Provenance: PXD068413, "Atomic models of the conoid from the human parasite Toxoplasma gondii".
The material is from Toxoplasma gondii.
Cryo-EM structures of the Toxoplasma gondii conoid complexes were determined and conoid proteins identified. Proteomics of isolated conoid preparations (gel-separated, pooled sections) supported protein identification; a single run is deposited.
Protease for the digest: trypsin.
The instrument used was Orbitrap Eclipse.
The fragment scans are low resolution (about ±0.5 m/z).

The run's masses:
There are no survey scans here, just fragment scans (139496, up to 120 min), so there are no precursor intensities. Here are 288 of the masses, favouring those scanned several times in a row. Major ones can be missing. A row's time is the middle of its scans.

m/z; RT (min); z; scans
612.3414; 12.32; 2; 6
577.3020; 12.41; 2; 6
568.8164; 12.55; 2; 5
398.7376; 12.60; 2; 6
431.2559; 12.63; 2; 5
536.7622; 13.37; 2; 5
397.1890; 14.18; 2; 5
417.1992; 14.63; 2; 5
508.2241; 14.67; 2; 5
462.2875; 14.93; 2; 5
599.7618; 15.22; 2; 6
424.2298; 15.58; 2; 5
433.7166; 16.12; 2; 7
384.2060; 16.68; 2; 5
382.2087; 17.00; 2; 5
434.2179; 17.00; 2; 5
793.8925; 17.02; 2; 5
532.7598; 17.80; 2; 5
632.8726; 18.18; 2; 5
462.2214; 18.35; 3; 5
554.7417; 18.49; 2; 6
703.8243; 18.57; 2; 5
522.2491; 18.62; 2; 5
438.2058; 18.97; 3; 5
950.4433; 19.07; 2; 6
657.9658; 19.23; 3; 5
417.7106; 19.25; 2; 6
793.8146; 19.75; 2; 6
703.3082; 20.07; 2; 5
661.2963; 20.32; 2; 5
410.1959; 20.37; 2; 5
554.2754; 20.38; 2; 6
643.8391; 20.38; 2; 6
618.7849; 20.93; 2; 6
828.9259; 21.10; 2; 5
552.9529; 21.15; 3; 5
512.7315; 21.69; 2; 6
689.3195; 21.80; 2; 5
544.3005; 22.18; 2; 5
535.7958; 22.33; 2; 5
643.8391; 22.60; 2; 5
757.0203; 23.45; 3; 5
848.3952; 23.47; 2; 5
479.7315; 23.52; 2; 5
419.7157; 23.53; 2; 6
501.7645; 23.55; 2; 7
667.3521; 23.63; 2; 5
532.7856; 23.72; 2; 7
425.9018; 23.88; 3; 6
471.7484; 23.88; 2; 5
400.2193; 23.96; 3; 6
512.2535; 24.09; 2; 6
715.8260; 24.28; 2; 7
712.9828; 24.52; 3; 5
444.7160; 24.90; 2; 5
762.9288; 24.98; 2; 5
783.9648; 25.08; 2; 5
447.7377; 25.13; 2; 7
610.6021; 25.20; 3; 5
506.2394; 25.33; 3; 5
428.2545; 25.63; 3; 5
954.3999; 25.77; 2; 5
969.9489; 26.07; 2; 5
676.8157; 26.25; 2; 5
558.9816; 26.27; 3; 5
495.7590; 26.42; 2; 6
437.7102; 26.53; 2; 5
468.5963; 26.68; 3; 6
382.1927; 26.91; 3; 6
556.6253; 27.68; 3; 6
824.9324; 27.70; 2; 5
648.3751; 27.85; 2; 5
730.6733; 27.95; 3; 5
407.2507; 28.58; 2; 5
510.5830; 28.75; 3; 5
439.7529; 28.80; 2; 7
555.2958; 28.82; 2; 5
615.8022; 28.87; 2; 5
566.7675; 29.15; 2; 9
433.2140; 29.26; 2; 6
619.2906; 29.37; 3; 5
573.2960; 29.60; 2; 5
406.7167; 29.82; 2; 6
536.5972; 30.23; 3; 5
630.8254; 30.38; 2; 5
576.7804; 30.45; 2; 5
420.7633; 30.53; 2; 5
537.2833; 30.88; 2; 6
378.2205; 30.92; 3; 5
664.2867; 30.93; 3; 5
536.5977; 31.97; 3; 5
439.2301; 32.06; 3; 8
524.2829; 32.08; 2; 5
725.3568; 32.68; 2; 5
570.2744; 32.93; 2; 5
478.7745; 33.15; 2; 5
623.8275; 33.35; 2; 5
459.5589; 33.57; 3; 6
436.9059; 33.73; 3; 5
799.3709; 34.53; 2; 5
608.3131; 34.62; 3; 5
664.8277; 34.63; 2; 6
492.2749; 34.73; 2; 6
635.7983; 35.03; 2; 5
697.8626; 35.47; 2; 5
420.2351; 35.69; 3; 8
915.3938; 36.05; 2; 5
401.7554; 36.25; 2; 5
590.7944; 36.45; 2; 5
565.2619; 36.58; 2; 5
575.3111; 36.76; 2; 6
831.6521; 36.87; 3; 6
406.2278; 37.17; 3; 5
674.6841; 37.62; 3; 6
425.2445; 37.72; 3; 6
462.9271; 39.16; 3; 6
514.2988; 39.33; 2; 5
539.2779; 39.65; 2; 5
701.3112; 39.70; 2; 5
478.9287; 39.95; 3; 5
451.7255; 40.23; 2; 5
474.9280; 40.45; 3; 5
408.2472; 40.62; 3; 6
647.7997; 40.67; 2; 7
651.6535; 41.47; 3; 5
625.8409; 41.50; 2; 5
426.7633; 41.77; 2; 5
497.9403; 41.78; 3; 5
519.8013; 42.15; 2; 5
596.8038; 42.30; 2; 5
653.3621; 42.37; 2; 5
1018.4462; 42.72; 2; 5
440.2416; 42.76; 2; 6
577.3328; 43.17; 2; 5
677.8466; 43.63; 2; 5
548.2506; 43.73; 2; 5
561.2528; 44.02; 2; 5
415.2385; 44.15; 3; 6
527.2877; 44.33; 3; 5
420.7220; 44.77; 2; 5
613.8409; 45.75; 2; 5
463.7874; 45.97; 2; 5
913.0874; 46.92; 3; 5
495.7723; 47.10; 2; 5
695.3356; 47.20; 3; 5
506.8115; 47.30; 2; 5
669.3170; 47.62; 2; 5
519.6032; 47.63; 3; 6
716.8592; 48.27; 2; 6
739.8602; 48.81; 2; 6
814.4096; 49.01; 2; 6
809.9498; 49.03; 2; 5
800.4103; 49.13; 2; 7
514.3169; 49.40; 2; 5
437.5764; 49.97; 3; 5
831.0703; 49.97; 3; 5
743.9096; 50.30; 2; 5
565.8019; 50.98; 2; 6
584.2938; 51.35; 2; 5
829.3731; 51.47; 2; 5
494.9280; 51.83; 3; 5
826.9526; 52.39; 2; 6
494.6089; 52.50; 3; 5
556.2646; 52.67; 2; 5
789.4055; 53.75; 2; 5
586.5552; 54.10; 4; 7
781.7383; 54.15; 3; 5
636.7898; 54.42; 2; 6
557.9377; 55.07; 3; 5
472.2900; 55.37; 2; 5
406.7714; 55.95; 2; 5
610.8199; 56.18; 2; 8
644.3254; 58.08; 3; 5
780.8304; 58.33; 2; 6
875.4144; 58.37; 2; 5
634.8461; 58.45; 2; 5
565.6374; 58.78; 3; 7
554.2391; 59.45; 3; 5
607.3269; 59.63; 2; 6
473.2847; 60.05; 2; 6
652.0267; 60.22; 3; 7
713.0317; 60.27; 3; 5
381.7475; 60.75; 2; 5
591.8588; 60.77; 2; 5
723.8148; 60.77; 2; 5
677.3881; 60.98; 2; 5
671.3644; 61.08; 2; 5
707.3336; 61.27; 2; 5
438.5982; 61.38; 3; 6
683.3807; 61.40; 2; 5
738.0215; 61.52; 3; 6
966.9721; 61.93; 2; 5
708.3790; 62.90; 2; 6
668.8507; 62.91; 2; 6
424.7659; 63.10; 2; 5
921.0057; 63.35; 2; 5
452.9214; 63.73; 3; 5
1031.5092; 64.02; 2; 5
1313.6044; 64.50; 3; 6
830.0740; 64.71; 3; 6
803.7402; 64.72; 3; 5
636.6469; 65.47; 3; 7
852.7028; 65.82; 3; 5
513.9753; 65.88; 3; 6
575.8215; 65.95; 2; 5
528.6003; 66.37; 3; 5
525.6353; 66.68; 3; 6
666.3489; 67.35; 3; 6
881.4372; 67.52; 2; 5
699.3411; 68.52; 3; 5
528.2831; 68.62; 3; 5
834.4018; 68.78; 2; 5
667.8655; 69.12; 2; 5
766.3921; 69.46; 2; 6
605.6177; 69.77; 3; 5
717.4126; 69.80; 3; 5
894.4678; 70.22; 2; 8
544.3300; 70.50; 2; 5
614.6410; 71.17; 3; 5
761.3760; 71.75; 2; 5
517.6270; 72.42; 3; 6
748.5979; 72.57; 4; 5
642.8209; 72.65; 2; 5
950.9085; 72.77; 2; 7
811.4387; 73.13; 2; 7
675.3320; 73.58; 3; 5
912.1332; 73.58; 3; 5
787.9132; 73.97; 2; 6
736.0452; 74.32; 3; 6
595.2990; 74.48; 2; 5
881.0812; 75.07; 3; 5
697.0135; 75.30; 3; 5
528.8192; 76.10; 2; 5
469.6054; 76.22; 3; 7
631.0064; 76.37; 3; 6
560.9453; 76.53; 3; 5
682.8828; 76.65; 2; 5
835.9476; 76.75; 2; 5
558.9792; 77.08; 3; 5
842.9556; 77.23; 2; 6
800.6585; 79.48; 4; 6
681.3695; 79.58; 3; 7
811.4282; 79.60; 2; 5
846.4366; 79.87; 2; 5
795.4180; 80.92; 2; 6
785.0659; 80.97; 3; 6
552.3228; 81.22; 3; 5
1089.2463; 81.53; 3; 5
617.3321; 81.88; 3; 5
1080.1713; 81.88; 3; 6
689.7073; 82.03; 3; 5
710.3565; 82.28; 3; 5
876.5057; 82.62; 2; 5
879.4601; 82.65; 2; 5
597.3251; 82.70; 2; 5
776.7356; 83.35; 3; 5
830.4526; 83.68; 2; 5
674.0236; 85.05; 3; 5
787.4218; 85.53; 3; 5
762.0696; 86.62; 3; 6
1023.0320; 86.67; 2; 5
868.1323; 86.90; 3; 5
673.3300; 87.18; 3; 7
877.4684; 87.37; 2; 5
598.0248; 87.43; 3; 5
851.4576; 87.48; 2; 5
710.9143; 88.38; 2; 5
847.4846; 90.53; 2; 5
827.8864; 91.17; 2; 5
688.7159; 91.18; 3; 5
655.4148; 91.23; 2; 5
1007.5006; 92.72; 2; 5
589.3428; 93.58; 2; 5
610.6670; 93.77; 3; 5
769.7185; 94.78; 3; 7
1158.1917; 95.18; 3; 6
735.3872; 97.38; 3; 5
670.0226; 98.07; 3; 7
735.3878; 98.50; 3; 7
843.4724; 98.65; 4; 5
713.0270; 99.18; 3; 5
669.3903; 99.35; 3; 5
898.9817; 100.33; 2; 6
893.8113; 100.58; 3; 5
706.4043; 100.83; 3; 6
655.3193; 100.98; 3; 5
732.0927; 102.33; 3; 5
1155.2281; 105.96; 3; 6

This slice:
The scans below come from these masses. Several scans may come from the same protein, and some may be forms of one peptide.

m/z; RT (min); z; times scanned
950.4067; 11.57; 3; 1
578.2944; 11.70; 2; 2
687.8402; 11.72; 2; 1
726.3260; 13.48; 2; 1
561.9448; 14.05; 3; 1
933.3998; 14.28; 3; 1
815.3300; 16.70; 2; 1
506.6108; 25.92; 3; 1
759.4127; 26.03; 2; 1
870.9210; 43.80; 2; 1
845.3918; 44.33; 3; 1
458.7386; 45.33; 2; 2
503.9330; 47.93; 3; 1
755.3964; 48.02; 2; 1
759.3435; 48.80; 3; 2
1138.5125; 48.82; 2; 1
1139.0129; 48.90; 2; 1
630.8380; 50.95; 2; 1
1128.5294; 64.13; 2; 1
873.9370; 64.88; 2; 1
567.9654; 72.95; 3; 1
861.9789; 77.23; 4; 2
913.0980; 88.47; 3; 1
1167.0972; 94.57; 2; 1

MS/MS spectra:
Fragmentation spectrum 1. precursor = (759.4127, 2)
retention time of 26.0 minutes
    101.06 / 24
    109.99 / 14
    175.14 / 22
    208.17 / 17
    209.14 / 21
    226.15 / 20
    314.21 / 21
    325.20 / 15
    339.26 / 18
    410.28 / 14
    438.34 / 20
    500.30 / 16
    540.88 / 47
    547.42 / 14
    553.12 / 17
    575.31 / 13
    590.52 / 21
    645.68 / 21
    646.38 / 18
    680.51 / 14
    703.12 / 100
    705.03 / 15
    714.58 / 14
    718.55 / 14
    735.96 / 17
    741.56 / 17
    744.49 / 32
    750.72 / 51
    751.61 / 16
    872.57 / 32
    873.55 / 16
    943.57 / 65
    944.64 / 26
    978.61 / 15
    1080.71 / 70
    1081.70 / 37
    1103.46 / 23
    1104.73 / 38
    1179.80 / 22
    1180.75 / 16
Candidate: LPQVHAQAEQIQR, probability 0.99
Matched peaks:
109.99 → imm H
175.14 → y1
339.26 → b3
410.28 → a4
438.34 → b4
540.88 → y9++
547.42 → a5
575.31 → b5
590.52 → y10++
646.38 → b6
703.12 → y12++
744.49 → y6
750.72 → parent-H2O++
872.57 → y7
873.55 → y7 13C
943.57 → y8
944.64 → y8 13C
1080.71 → y9
1081.70 → y9 13C
1179.80 → y10
1180.75 → y10 13C

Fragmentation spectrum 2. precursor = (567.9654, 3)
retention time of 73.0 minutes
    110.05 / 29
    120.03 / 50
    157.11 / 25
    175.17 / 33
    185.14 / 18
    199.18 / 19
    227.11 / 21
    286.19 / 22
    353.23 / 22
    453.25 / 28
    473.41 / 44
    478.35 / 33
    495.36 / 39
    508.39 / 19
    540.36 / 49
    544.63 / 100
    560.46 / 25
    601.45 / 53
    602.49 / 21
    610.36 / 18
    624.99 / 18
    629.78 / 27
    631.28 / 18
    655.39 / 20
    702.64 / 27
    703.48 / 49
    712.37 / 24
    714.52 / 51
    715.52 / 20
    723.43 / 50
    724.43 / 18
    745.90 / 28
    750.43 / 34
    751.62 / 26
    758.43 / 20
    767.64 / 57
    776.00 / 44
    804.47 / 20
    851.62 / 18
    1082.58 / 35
Candidate: APEFDGEEILQGLKR, probability 0.99
Matched peaks:
120.03 → imm F
157.11 → y1-H2O
175.17 → y1
286.19 → y2-NH3
473.41 → y4
544.63 → y14+++
601.45 → y5
602.49 → y5 13C
629.78 → y11++
714.52 → y6
715.52 → y6 13C
758.43 → y13-H2O++
767.64 → y13++

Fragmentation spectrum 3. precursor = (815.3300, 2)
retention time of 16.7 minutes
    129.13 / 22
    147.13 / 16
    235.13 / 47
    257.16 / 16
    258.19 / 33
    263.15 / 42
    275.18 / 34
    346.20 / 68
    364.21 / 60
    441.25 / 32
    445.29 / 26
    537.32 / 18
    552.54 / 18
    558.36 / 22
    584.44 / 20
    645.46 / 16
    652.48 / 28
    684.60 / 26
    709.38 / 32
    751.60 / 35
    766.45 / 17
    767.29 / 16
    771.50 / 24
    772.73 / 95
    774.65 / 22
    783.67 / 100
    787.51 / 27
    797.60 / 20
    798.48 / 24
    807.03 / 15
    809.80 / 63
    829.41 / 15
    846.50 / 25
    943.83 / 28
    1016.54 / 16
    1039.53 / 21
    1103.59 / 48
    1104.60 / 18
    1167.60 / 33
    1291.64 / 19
Candidate: DFTVSSM(ox)HGDM(ox)DQK, probability 0.99
Matched peaks:
129.13 → y1-H2O
147.13 → y1
235.13 → a2
257.16 → y2-H2O
258.19 → y2-NH3
263.15 → b2
275.18 → y2
346.20 → b3-H2O
364.21 → b3
445.29 → b4-H2O
537.32 → y4
584.44 → y10++
652.48 → y5
684.60 → y12++
709.38 → y6
766.45 → b7-H2O
829.41 → y7-NH3
846.50 → y7
1167.60 → y10

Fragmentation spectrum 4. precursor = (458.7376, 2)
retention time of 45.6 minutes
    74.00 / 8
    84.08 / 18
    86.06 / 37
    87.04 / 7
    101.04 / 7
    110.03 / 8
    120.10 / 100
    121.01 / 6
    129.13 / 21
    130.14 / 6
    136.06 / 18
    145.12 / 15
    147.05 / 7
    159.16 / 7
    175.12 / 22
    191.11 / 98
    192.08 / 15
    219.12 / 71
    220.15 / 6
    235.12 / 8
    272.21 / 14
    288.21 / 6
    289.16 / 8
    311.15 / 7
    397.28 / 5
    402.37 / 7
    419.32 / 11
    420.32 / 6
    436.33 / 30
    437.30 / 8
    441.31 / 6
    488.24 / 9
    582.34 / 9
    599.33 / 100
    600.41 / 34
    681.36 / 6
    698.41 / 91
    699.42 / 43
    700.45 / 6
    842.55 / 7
Candidate: AFVYFNR, probability 0.99
Matched peaks:
120.10 → imm F
136.06 → imm Y
175.12 → y1
191.11 → a2
219.12 → b2
272.21 → y2-NH3
289.16 → y2
419.32 → y3-NH3
436.33 → y3
437.30 → y3 13C
582.34 → y4-NH3
599.33 → y4
600.41 → y4 13C
681.36 → y5-NH3
698.41 → y5
699.42 → y5 13C

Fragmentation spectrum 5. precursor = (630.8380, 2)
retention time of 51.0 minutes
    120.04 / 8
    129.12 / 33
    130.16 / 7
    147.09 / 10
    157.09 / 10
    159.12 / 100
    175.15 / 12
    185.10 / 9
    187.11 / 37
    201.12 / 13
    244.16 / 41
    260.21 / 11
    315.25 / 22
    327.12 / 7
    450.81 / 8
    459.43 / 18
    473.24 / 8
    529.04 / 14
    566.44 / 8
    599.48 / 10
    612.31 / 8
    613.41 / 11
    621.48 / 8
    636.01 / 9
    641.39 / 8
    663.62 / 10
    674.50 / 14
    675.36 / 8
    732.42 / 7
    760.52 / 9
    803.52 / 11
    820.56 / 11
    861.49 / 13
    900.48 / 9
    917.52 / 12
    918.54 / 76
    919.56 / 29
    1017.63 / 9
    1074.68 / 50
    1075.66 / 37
Candidate: SVGVGTEELEIK, probability 0.99
Matched peaks:
129.12 → y1-H2O
147.09 → y1
159.12 → a2
187.11 → b2
244.16 → b3
260.21 → y2
315.25 → a4
450.81 → y8-H2O++
473.24 → a6
529.04 → y10-H2O++
612.31 → b7-H2O
613.41 → y5-H2O
760.52 → y6
861.49 → y7
900.48 → y8-H2O
918.54 → y8
919.56 → y8 13C
1017.63 → y9
1074.68 → y10
1075.66 → y10 13C

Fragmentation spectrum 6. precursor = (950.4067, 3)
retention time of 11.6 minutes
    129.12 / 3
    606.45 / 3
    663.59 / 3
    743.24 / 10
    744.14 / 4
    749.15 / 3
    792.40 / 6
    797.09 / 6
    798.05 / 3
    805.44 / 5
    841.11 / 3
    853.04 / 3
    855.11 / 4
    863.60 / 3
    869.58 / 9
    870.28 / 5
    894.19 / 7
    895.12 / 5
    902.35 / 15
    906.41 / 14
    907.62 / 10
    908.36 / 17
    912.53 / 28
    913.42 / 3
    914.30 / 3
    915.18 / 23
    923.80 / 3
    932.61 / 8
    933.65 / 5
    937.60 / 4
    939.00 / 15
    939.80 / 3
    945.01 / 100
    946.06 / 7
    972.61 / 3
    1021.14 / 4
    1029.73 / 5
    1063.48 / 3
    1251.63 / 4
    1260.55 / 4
Candidate: no peptide assigned

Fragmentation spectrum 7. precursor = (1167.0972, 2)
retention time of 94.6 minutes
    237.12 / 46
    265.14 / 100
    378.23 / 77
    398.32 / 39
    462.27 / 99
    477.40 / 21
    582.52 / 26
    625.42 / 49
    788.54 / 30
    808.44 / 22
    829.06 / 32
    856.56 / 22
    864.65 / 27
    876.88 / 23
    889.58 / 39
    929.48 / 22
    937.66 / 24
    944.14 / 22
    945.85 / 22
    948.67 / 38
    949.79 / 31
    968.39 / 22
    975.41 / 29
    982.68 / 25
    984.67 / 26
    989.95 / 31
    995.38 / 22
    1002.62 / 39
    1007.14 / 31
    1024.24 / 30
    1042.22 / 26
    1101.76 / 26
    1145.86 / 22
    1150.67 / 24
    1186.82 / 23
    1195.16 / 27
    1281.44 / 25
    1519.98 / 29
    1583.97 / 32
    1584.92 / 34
Candidate: unidentified

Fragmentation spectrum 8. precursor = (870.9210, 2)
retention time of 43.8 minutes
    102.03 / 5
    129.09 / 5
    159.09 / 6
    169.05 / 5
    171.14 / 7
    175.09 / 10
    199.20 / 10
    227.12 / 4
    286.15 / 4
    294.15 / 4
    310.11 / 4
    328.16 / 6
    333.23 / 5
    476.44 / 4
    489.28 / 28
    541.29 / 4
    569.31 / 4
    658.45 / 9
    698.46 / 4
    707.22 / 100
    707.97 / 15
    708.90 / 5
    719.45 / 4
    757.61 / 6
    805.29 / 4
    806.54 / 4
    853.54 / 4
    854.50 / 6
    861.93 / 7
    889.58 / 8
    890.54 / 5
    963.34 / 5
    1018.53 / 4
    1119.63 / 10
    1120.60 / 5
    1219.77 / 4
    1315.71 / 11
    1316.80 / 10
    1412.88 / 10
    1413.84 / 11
Candidate: TPEPPVTEGLEQEGEK via the M+1 peak, probability 0.99
Matched peaks:
129.09 → y1-H2O
171.14 → a2
199.20 → b2
310.11 → b3-H2O
328.16 → b3
333.23 → y3
658.45 → y12++
707.22 → y13++
719.45 → y6
889.58 → y8
1018.53 → y9
1119.63 → y10
1120.60 → y10 13C
1315.71 → y12
1316.80 → y12 13C
1412.88 → y13
1413.84 → y13 13C

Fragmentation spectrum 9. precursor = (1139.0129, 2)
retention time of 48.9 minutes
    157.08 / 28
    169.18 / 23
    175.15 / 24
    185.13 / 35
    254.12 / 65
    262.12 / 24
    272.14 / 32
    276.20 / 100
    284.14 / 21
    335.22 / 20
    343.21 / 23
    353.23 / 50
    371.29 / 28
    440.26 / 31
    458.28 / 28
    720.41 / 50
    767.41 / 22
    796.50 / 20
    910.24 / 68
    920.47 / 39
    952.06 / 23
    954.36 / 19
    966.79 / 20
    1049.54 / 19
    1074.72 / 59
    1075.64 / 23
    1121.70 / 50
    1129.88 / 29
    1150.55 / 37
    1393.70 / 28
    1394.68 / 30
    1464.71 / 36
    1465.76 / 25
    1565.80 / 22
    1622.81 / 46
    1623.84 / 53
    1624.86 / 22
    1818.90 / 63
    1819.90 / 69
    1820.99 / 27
Candidate: SPSVSPVGTANETEAEAEEDTR via the M+1 peak, probability 0.99
Matched peaks:
157.08 → a2
175.15 → y1
185.13 → b2
254.12 → b3-H2O
272.14 → b3
276.20 → y2
343.21 → a4
353.23 → b4-H2O
371.29 → b4
440.26 → b5-H2O
458.28 → b5
720.41 → y6
910.24 → y17++
920.47 → y8
1049.54 → y9
1129.88 → parent-H2O++
1150.55 → y10
1393.70 → y12
1394.68 → y12 13C
1464.71 → y13
1465.76 → y13 13C
1565.80 → y14
1622.81 → y15
1623.84 → y15 13C
1818.90 → y17
1819.90 → y17 13C

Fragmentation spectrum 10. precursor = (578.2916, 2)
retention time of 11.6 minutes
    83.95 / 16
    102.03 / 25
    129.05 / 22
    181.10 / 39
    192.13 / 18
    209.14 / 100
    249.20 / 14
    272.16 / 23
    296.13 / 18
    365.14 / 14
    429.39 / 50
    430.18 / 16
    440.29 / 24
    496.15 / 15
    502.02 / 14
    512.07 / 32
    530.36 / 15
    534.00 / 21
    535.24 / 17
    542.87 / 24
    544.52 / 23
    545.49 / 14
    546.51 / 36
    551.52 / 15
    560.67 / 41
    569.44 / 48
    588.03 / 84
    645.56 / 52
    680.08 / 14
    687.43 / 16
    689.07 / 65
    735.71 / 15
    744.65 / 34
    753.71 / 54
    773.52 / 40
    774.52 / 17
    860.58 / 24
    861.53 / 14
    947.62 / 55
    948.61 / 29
Candidate: AHSSPGSIGQSK, probability 0.90
Matched peaks:
129.05 → y1-H2O
181.10 → a2
209.14 → b2
296.13 → b3
365.14 → b4-H2O
534.00 → y11-H2O++
542.87 → y11++
569.44 → parent-H2O++
773.52 → y8
774.52 → y8 13C
860.58 → y9
861.53 → y9 13C
947.62 → y10
948.61 → y10 13C

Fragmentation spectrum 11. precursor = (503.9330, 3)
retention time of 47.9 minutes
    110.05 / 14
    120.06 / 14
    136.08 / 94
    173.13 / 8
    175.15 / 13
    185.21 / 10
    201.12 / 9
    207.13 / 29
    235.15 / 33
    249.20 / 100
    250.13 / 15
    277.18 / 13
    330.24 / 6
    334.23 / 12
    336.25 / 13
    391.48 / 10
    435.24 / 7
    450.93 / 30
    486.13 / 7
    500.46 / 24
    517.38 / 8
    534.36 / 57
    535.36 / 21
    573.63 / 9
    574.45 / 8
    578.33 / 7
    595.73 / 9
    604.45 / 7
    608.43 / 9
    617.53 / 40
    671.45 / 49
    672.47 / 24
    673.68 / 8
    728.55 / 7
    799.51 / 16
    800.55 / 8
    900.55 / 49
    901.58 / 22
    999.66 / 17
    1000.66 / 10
Candidate: YISFVTQHPVYR, probability 0.99
Matched peaks:
110.05 → imm H
120.06 → imm F
136.08 → imm Y
175.15 → y1
249.20 → a2
277.18 → b2
334.23 → y8+++
336.25 → a3 or y5++
450.93 → y7++
500.46 → y8++
517.38 → y4-NH3
534.36 → y4
535.36 → y4 13C
608.43 → y10-H2O++
617.53 → y10++
671.45 → y5
672.47 → y5 13C
799.51 → y6
800.55 → y6 13C
900.55 → y7
901.58 → y7 13C
999.66 → y8
1000.66 → y8 13C

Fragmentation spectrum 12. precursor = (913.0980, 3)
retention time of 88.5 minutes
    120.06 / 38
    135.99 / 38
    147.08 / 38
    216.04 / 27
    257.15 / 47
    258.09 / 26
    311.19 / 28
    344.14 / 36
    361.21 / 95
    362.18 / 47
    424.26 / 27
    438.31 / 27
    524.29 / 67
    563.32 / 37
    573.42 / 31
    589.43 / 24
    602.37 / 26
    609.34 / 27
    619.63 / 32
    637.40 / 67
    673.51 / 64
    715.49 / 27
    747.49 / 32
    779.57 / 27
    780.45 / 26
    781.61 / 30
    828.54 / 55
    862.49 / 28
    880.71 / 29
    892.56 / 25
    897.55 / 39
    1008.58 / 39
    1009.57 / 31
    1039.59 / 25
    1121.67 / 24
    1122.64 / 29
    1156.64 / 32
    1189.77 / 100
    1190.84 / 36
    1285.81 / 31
Candidate: GADKVTASDYLTTEEFM(ox)DAISDTLK, probability 0.90
Matched peaks:
120.06 → imm F
135.99 → imm Y
147.08 → y1
216.04 → a3
361.21 → y3
563.32 → y5
747.49 → y7
862.49 → y8
1008.58 → b10
1009.57 → y9
1121.67 → b11
1122.64 → b21-H2O++
1156.64 → y10
1285.81 → y11

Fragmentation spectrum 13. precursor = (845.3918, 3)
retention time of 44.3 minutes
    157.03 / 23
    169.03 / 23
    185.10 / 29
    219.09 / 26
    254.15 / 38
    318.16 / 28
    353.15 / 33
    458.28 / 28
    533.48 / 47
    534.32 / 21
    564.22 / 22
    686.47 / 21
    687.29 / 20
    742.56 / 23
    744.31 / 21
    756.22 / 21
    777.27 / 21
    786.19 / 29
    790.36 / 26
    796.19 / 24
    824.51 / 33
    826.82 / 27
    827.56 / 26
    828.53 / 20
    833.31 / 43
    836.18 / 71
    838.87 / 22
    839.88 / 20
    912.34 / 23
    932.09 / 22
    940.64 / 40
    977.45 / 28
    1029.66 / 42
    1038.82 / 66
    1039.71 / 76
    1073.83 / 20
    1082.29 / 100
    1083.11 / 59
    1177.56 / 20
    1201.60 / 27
Candidate: SPSVSPVGTANETEAEAEEDTREK via the M+1 peak, probability 0.85; other, probability 0.15
Matched peaks:
157.03 → a2
185.10 → b2
254.15 → b3-H2O
353.15 → b4-H2O
458.28 → b5
533.48 → y4
534.32 → y4 13C
564.22 → b12++
777.27 → y6
912.34 → y16++
940.64 → y17++
977.45 → y8
1029.66 → y19-H2O++
1038.82 → y19++
1082.29 → y20++
1177.56 → y10

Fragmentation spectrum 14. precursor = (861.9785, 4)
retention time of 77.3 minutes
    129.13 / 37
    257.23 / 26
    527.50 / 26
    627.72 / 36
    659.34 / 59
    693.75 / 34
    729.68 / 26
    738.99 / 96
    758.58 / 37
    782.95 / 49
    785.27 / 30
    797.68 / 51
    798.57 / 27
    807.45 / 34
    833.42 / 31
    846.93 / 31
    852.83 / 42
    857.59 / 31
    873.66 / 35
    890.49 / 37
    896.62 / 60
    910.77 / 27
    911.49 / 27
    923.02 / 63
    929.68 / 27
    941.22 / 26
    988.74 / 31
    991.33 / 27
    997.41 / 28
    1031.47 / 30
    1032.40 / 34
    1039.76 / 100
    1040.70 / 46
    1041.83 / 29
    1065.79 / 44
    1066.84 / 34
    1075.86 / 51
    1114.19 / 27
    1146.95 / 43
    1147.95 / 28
Candidate: unidentified

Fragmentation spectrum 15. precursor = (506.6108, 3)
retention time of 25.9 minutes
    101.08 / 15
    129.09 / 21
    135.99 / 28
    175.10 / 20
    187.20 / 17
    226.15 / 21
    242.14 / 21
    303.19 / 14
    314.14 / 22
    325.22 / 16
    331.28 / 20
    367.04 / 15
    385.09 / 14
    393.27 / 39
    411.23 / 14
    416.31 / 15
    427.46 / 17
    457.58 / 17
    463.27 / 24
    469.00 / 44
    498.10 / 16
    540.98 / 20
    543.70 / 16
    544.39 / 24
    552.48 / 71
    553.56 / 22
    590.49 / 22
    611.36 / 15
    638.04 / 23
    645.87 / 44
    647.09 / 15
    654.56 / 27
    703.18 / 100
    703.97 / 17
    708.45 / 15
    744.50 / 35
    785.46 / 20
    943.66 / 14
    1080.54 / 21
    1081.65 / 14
The same neutral mass as scan 1, in a different charge state and at about the same time. Recurring here: that scan's y1, y6, y8, y9, y9++, y10++ and y12++.
Candidate: LPQVHAQAEQIQR, probability 0.99
Matched peaks:
175.10 → y1
303.19 → y2
416.31 → y3
469.00 → y12+++
540.98 → y9++
544.39 → y4
590.49 → y10++
654.56 → y11++
703.18 → y12++
744.50 → y6
943.66 → y8
1080.54 → y9
1081.65 → y9 13C

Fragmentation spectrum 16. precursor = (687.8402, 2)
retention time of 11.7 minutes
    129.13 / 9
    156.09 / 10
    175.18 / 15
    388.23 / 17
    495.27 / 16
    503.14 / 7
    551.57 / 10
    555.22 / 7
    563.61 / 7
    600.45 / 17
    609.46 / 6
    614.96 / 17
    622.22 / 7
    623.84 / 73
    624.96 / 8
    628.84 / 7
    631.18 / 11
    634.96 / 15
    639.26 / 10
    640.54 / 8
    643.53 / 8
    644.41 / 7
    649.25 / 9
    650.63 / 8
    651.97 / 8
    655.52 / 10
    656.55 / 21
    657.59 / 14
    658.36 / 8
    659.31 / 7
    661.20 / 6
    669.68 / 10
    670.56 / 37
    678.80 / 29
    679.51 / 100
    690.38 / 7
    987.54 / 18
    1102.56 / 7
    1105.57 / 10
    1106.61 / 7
Candidate: IRGESNQSDNVR, probability 0.90
Matched peaks:
175.18 → y1
388.23 → y3
551.57 → b10++
678.80 → parent-H2O++
987.54 → b9
1105.57 → y10
1106.61 → y10 13C

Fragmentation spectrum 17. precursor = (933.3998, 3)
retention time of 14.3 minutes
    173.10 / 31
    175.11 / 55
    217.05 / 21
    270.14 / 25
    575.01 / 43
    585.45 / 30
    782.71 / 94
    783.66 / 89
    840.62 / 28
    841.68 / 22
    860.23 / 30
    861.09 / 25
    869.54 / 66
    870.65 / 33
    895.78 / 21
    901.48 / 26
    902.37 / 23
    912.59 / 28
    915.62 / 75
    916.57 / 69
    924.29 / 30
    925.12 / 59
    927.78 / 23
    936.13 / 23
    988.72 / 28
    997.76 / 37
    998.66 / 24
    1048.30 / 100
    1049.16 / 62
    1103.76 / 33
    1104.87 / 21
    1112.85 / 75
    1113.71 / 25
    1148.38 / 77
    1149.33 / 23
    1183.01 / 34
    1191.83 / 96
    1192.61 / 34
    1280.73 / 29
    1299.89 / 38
Candidate: EASESAETEGQDGTEEGKTEETRGDR, probability 0.90
Matched peaks:
173.10 → a2
175.11 → y1
270.14 → b3-H2O
575.01 → b6
782.71 → y14++
840.62 → y15++
895.78 → y16-NH3++ or y16-H2O++
924.29 → y17-NH3++ or y17-H2O++
988.72 → y18-H2O++ or y18-NH3++
997.76 → y18++
1048.30 → y19++
1112.85 → y20++
1148.38 → y10 or b22++
1191.83 → y22++
1299.89 → y24++

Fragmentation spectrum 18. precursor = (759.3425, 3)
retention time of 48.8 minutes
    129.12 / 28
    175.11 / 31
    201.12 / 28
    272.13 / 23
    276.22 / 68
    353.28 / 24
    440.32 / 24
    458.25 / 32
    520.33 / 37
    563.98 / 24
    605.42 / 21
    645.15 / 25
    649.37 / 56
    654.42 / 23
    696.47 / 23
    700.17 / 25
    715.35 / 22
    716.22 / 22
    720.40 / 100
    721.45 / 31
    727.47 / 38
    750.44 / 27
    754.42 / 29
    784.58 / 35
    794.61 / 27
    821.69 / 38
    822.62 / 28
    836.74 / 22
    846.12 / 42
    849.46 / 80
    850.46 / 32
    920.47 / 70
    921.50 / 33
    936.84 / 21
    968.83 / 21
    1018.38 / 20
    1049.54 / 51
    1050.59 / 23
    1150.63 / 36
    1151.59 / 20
Candidate: SPSVSPVGTANETEAEAEEDTR, probability 0.99
Matched peaks:
175.11 → y1
272.13 → b3
276.22 → y2
353.28 → b4-H2O
440.32 → b5-H2O
458.25 → b5
520.33 → y4
563.98 → b12++
605.42 → b13-H2O++
649.37 → y5
654.42 → b7
720.40 → y6
721.45 → y6 13C
849.46 → y7
850.46 → y7 13C
920.47 → y8
921.50 → y8 13C
1049.54 → y9
1050.59 → y9 13C
1150.63 → y10
1151.59 → y10 13C

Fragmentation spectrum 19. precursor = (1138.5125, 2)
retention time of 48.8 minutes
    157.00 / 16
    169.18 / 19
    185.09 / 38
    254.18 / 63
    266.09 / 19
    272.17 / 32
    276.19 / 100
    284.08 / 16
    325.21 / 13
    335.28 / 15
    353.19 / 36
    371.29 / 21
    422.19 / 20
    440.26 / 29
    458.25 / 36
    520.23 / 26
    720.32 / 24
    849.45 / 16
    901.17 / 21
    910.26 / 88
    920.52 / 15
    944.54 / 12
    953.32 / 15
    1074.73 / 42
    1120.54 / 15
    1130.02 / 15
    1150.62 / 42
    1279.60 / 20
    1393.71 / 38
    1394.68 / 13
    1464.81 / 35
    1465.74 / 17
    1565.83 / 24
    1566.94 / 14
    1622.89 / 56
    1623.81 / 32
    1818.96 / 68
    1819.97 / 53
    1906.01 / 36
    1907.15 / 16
The same neutral mass as scan 18, at another charge and at about the same time. Shared peaks include that scan's b3, b5, y2, y4, y6, y7, y8 and y10.
Candidate: SPSVSPVGTANETEAEAEEDTR, probability 0.99
Matched peaks:
157.00 → a2 or y1-H2O
185.09 → b2
254.18 → b3-H2O
272.17 → b3
276.19 → y2
353.19 → b4-H2O
371.29 → b4
440.26 → b5-H2O
458.25 → b5
520.23 → y4
720.32 → y6
849.45 → y7
901.17 → y17-H2O++
910.26 → y17++
920.52 → y8
944.54 → y18-H2O++
953.32 → y18++
1150.62 → y10
1279.60 → y11
1393.71 → y12
1394.68 → y12 13C
1464.81 → y13
1465.74 → y13 13C
1565.83 → y14
1566.94 → y14 13C
1622.89 → y15
1623.81 → y15 13C
1818.96 → y17
1819.97 → y17 13C
1906.01 → y18
1907.15 → y18 13C

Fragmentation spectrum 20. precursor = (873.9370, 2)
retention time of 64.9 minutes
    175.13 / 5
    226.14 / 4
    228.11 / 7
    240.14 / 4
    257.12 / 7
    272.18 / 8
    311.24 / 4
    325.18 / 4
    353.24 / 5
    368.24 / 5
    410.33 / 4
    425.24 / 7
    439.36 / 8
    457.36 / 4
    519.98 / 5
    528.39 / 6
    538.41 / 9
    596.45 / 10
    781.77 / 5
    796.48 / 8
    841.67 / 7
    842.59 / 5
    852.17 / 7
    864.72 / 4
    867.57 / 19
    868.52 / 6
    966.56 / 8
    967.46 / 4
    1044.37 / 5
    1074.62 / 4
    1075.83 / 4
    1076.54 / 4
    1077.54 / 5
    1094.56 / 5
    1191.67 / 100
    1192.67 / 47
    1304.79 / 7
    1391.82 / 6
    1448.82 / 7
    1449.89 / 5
Candidate: VAGAGSLPQVASFEEER, probability 0.99
Matched peaks:
175.13 → y1
228.11 → b3
425.24 → b6-H2O
528.39 → a7
538.41 → b7-H2O
596.45 → y10++
796.48 → y6
867.57 → y7
868.52 → y7 13C
966.56 → y8
967.46 → y8 13C
1076.54 → y9-H2O
1077.54 → y9-NH3
1094.56 → y9
1191.67 → y10
1192.67 → y10 13C
1304.79 → y11
1391.82 → y12
1448.82 → y13
1449.89 → y13 13C

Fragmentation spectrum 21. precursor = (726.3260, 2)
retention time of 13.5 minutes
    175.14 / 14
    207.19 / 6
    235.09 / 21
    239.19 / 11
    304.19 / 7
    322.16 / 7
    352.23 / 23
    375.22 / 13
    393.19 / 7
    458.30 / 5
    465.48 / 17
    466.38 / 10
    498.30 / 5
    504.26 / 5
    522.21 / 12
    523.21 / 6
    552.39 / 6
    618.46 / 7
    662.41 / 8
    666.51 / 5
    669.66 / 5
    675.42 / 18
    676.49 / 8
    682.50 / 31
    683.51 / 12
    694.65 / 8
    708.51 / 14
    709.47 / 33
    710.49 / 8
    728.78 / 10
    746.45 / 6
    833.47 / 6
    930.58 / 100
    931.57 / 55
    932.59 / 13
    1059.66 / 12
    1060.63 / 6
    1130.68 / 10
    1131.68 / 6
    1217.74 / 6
Candidate: M(ox)SSAEPSAGPSTTGR, probability 0.99
Matched peaks:
175.14 → y1
207.19 → a2
235.09 → b2
304.19 → b3-H2O
322.16 → b3
375.22 → b4-H2O
393.19 → b4
522.21 → b5
618.46 → y6
675.42 → y7
676.49 → y7 13C
746.45 → y8
833.47 → y9
930.58 → y10
931.57 → y10 13C
1059.66 → y11
1060.63 → y11 13C
1130.68 → y12
1131.68 → y12 13C
1217.74 → y13

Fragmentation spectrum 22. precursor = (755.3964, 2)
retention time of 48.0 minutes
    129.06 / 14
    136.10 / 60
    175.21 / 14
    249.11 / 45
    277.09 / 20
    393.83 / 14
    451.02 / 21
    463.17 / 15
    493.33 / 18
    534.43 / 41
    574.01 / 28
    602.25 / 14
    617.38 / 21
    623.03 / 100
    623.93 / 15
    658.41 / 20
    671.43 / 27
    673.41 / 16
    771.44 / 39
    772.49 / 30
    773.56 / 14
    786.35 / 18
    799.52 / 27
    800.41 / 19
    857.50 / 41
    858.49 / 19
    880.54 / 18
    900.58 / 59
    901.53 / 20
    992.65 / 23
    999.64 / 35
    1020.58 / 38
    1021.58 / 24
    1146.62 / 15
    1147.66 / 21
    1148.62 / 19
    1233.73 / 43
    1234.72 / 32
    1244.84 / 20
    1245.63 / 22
The same neutral mass as scan 11, in a different charge state and at about the same time. The peaks in common include scan 11's y1, y4, y5, y6, y7, y7++, y8 and y10++.
Candidate: YISFVTQHPVYR, probability 0.99
Matched peaks:
175.21 → y1
249.11 → a2
277.09 → b2
451.02 → y7++
493.33 → b4-H2O
534.43 → y4
574.01 → y9++
617.38 → y10++
671.43 → y5
799.52 → y6
900.58 → y7
901.53 → y7 13C
999.64 → y8
1146.62 → y9
1233.73 → y10
1234.72 → y10 13C

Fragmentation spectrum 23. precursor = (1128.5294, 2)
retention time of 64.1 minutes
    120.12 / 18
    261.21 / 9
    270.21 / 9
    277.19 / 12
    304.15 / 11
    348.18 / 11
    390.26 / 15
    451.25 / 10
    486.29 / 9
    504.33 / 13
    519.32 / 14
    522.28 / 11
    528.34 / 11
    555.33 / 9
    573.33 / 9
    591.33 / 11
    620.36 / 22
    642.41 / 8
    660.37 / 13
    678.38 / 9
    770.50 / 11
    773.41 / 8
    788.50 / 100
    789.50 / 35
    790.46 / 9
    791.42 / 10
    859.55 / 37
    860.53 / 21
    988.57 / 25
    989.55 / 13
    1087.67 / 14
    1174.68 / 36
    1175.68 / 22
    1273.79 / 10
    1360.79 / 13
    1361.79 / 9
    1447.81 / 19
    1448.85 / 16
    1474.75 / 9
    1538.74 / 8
Candidate: SSFEASSLSSVSVEAPATEEGGK, probability 0.99
Matched peaks:
120.12 → imm F
261.21 → y3
304.15 → b3-H2O
390.26 → y4
451.25 → b4
504.33 → b5-H2O
519.32 → y5
522.28 → b5
591.33 → b6-H2O
620.36 → y6
678.38 → b7-H2O
770.50 → y8-H2O
788.50 → y8
789.50 → y8 13C
791.42 → b8-H2O
859.55 → y9
860.53 → y9 13C
988.57 → y10
989.55 → y10 13C
1087.67 → y11
1174.68 → y12
1175.68 → y12 13C
1273.79 → y13
1360.79 → y14
1361.79 → y14 13C
1447.81 → y15
1448.85 → y15 13C

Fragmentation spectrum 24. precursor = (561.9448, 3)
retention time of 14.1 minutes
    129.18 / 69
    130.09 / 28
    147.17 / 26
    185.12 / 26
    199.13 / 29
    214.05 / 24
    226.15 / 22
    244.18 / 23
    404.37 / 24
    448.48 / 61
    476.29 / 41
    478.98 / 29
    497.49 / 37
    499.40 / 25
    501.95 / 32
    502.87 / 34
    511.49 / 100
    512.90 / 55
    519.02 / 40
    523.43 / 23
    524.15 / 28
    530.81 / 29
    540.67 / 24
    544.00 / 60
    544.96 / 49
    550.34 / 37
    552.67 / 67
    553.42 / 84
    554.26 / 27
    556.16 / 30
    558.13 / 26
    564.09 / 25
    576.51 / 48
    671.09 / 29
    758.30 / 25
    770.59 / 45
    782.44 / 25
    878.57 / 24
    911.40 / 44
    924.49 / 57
Candidate: KGFVSSAEASSGGDKEK, probability 0.90
Matched peaks:
519.02 → y4 or b5
556.16 → parent-H2O+++
558.13 → y5-H2O

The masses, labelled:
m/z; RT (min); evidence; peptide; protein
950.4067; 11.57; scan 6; unlabelled; -
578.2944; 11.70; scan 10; AHSSPGSIGQSK; Large ribosomal subunit protein uL3m (A0A125YKW9)
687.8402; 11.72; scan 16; IRGESNQSDNVR; Transmembrane protein (S8F4B1)
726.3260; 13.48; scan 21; M(ox)SSAEPSAGPSTTGR; Transmembrane protein (S8F4B1)
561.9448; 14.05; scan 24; KGFVSSAEASSGGDKEK; Transmembrane protein (A0A7J6KEW0)
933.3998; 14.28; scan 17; EASESAETEGQDGTEEGKTEETRGDR; Transmembrane protein (A0A7J6KEW0)
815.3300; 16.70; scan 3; DFTVSSM(ox)HGDM(ox)DQK; RNA helicase (A0A125YLG2)
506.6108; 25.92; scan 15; LPQVHAQAEQIQR; Transmembrane protein (A0A7J6KEW0)
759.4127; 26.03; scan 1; LPQVHAQAEQIQR; Transmembrane protein (A0A7J6KEW0)
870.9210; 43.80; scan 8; TPEPPVTEGLEQEGEK via the M+1 peak; Transmembrane protein (A0A7J6KEW0)
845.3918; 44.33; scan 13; SPSVSPVGTANETEAEAEEDTREK via the M+1 peak; Transmembrane protein (A0A7J6KEW0)
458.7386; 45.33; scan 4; AFVYFNR; Transmembrane protein (A0A7J6KEW0)
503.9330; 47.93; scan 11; YISFVTQHPVYR; Transmembrane protein (A0A7J6KEW0)
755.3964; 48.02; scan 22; YISFVTQHPVYR; Transmembrane protein (A0A7J6KEW0)
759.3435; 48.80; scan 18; SPSVSPVGTANETEAEAEEDTR; Transmembrane protein (A0A7J6KEW0)
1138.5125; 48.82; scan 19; SPSVSPVGTANETEAEAEEDTR; Transmembrane protein (A0A7J6KEW0)
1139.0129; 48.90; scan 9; SPSVSPVGTANETEAEAEEDTR via the M+1 peak; Transmembrane protein (A0A7J6KEW0)
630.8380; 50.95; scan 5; SVGVGTEELEIK; Transmembrane protein (A0A7J6KEW0)
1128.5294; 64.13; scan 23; SSFEASSLSSVSVEAPATEEGGK; Transmembrane protein (A0A7J6KEW0)
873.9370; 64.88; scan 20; VAGAGSLPQVASFEEER; Transmembrane protein (A0A7J6KEW0)
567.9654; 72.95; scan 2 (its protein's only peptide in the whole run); APEFDGEEILQGLKR; Uncharacterized protein (S8GIA8) (rests on one peptide)
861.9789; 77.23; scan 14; unlabelled; -
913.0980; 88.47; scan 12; GADKVTASDYLTTEEFM(ox)DAISDTLK; isocitrate dehydrogenase (NADP(+)) (S8EUA8)
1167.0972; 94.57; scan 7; unlabelled; -

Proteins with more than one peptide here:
- Scans 1, 4, 5, 8, 9, 11, 13, 15, 17, 18, 19, 20, 22, 23 and 24: 11 peptides of Transmembrane protein (TGRH88_001340, A0A7J6KEW0). These scans cover residues 952-964, 996-1002, 1028-1044, 1051-1074, 1148-1159, 1198-1213, 1349-1383, 1392-1408 and 1422-1447 of its 1468 residues.
- Scans 16 and 21: 2 peptides of Transmembrane protein (TGME49_268980, S8F4B1). These scans cover residues 129-155 of its 185 residues.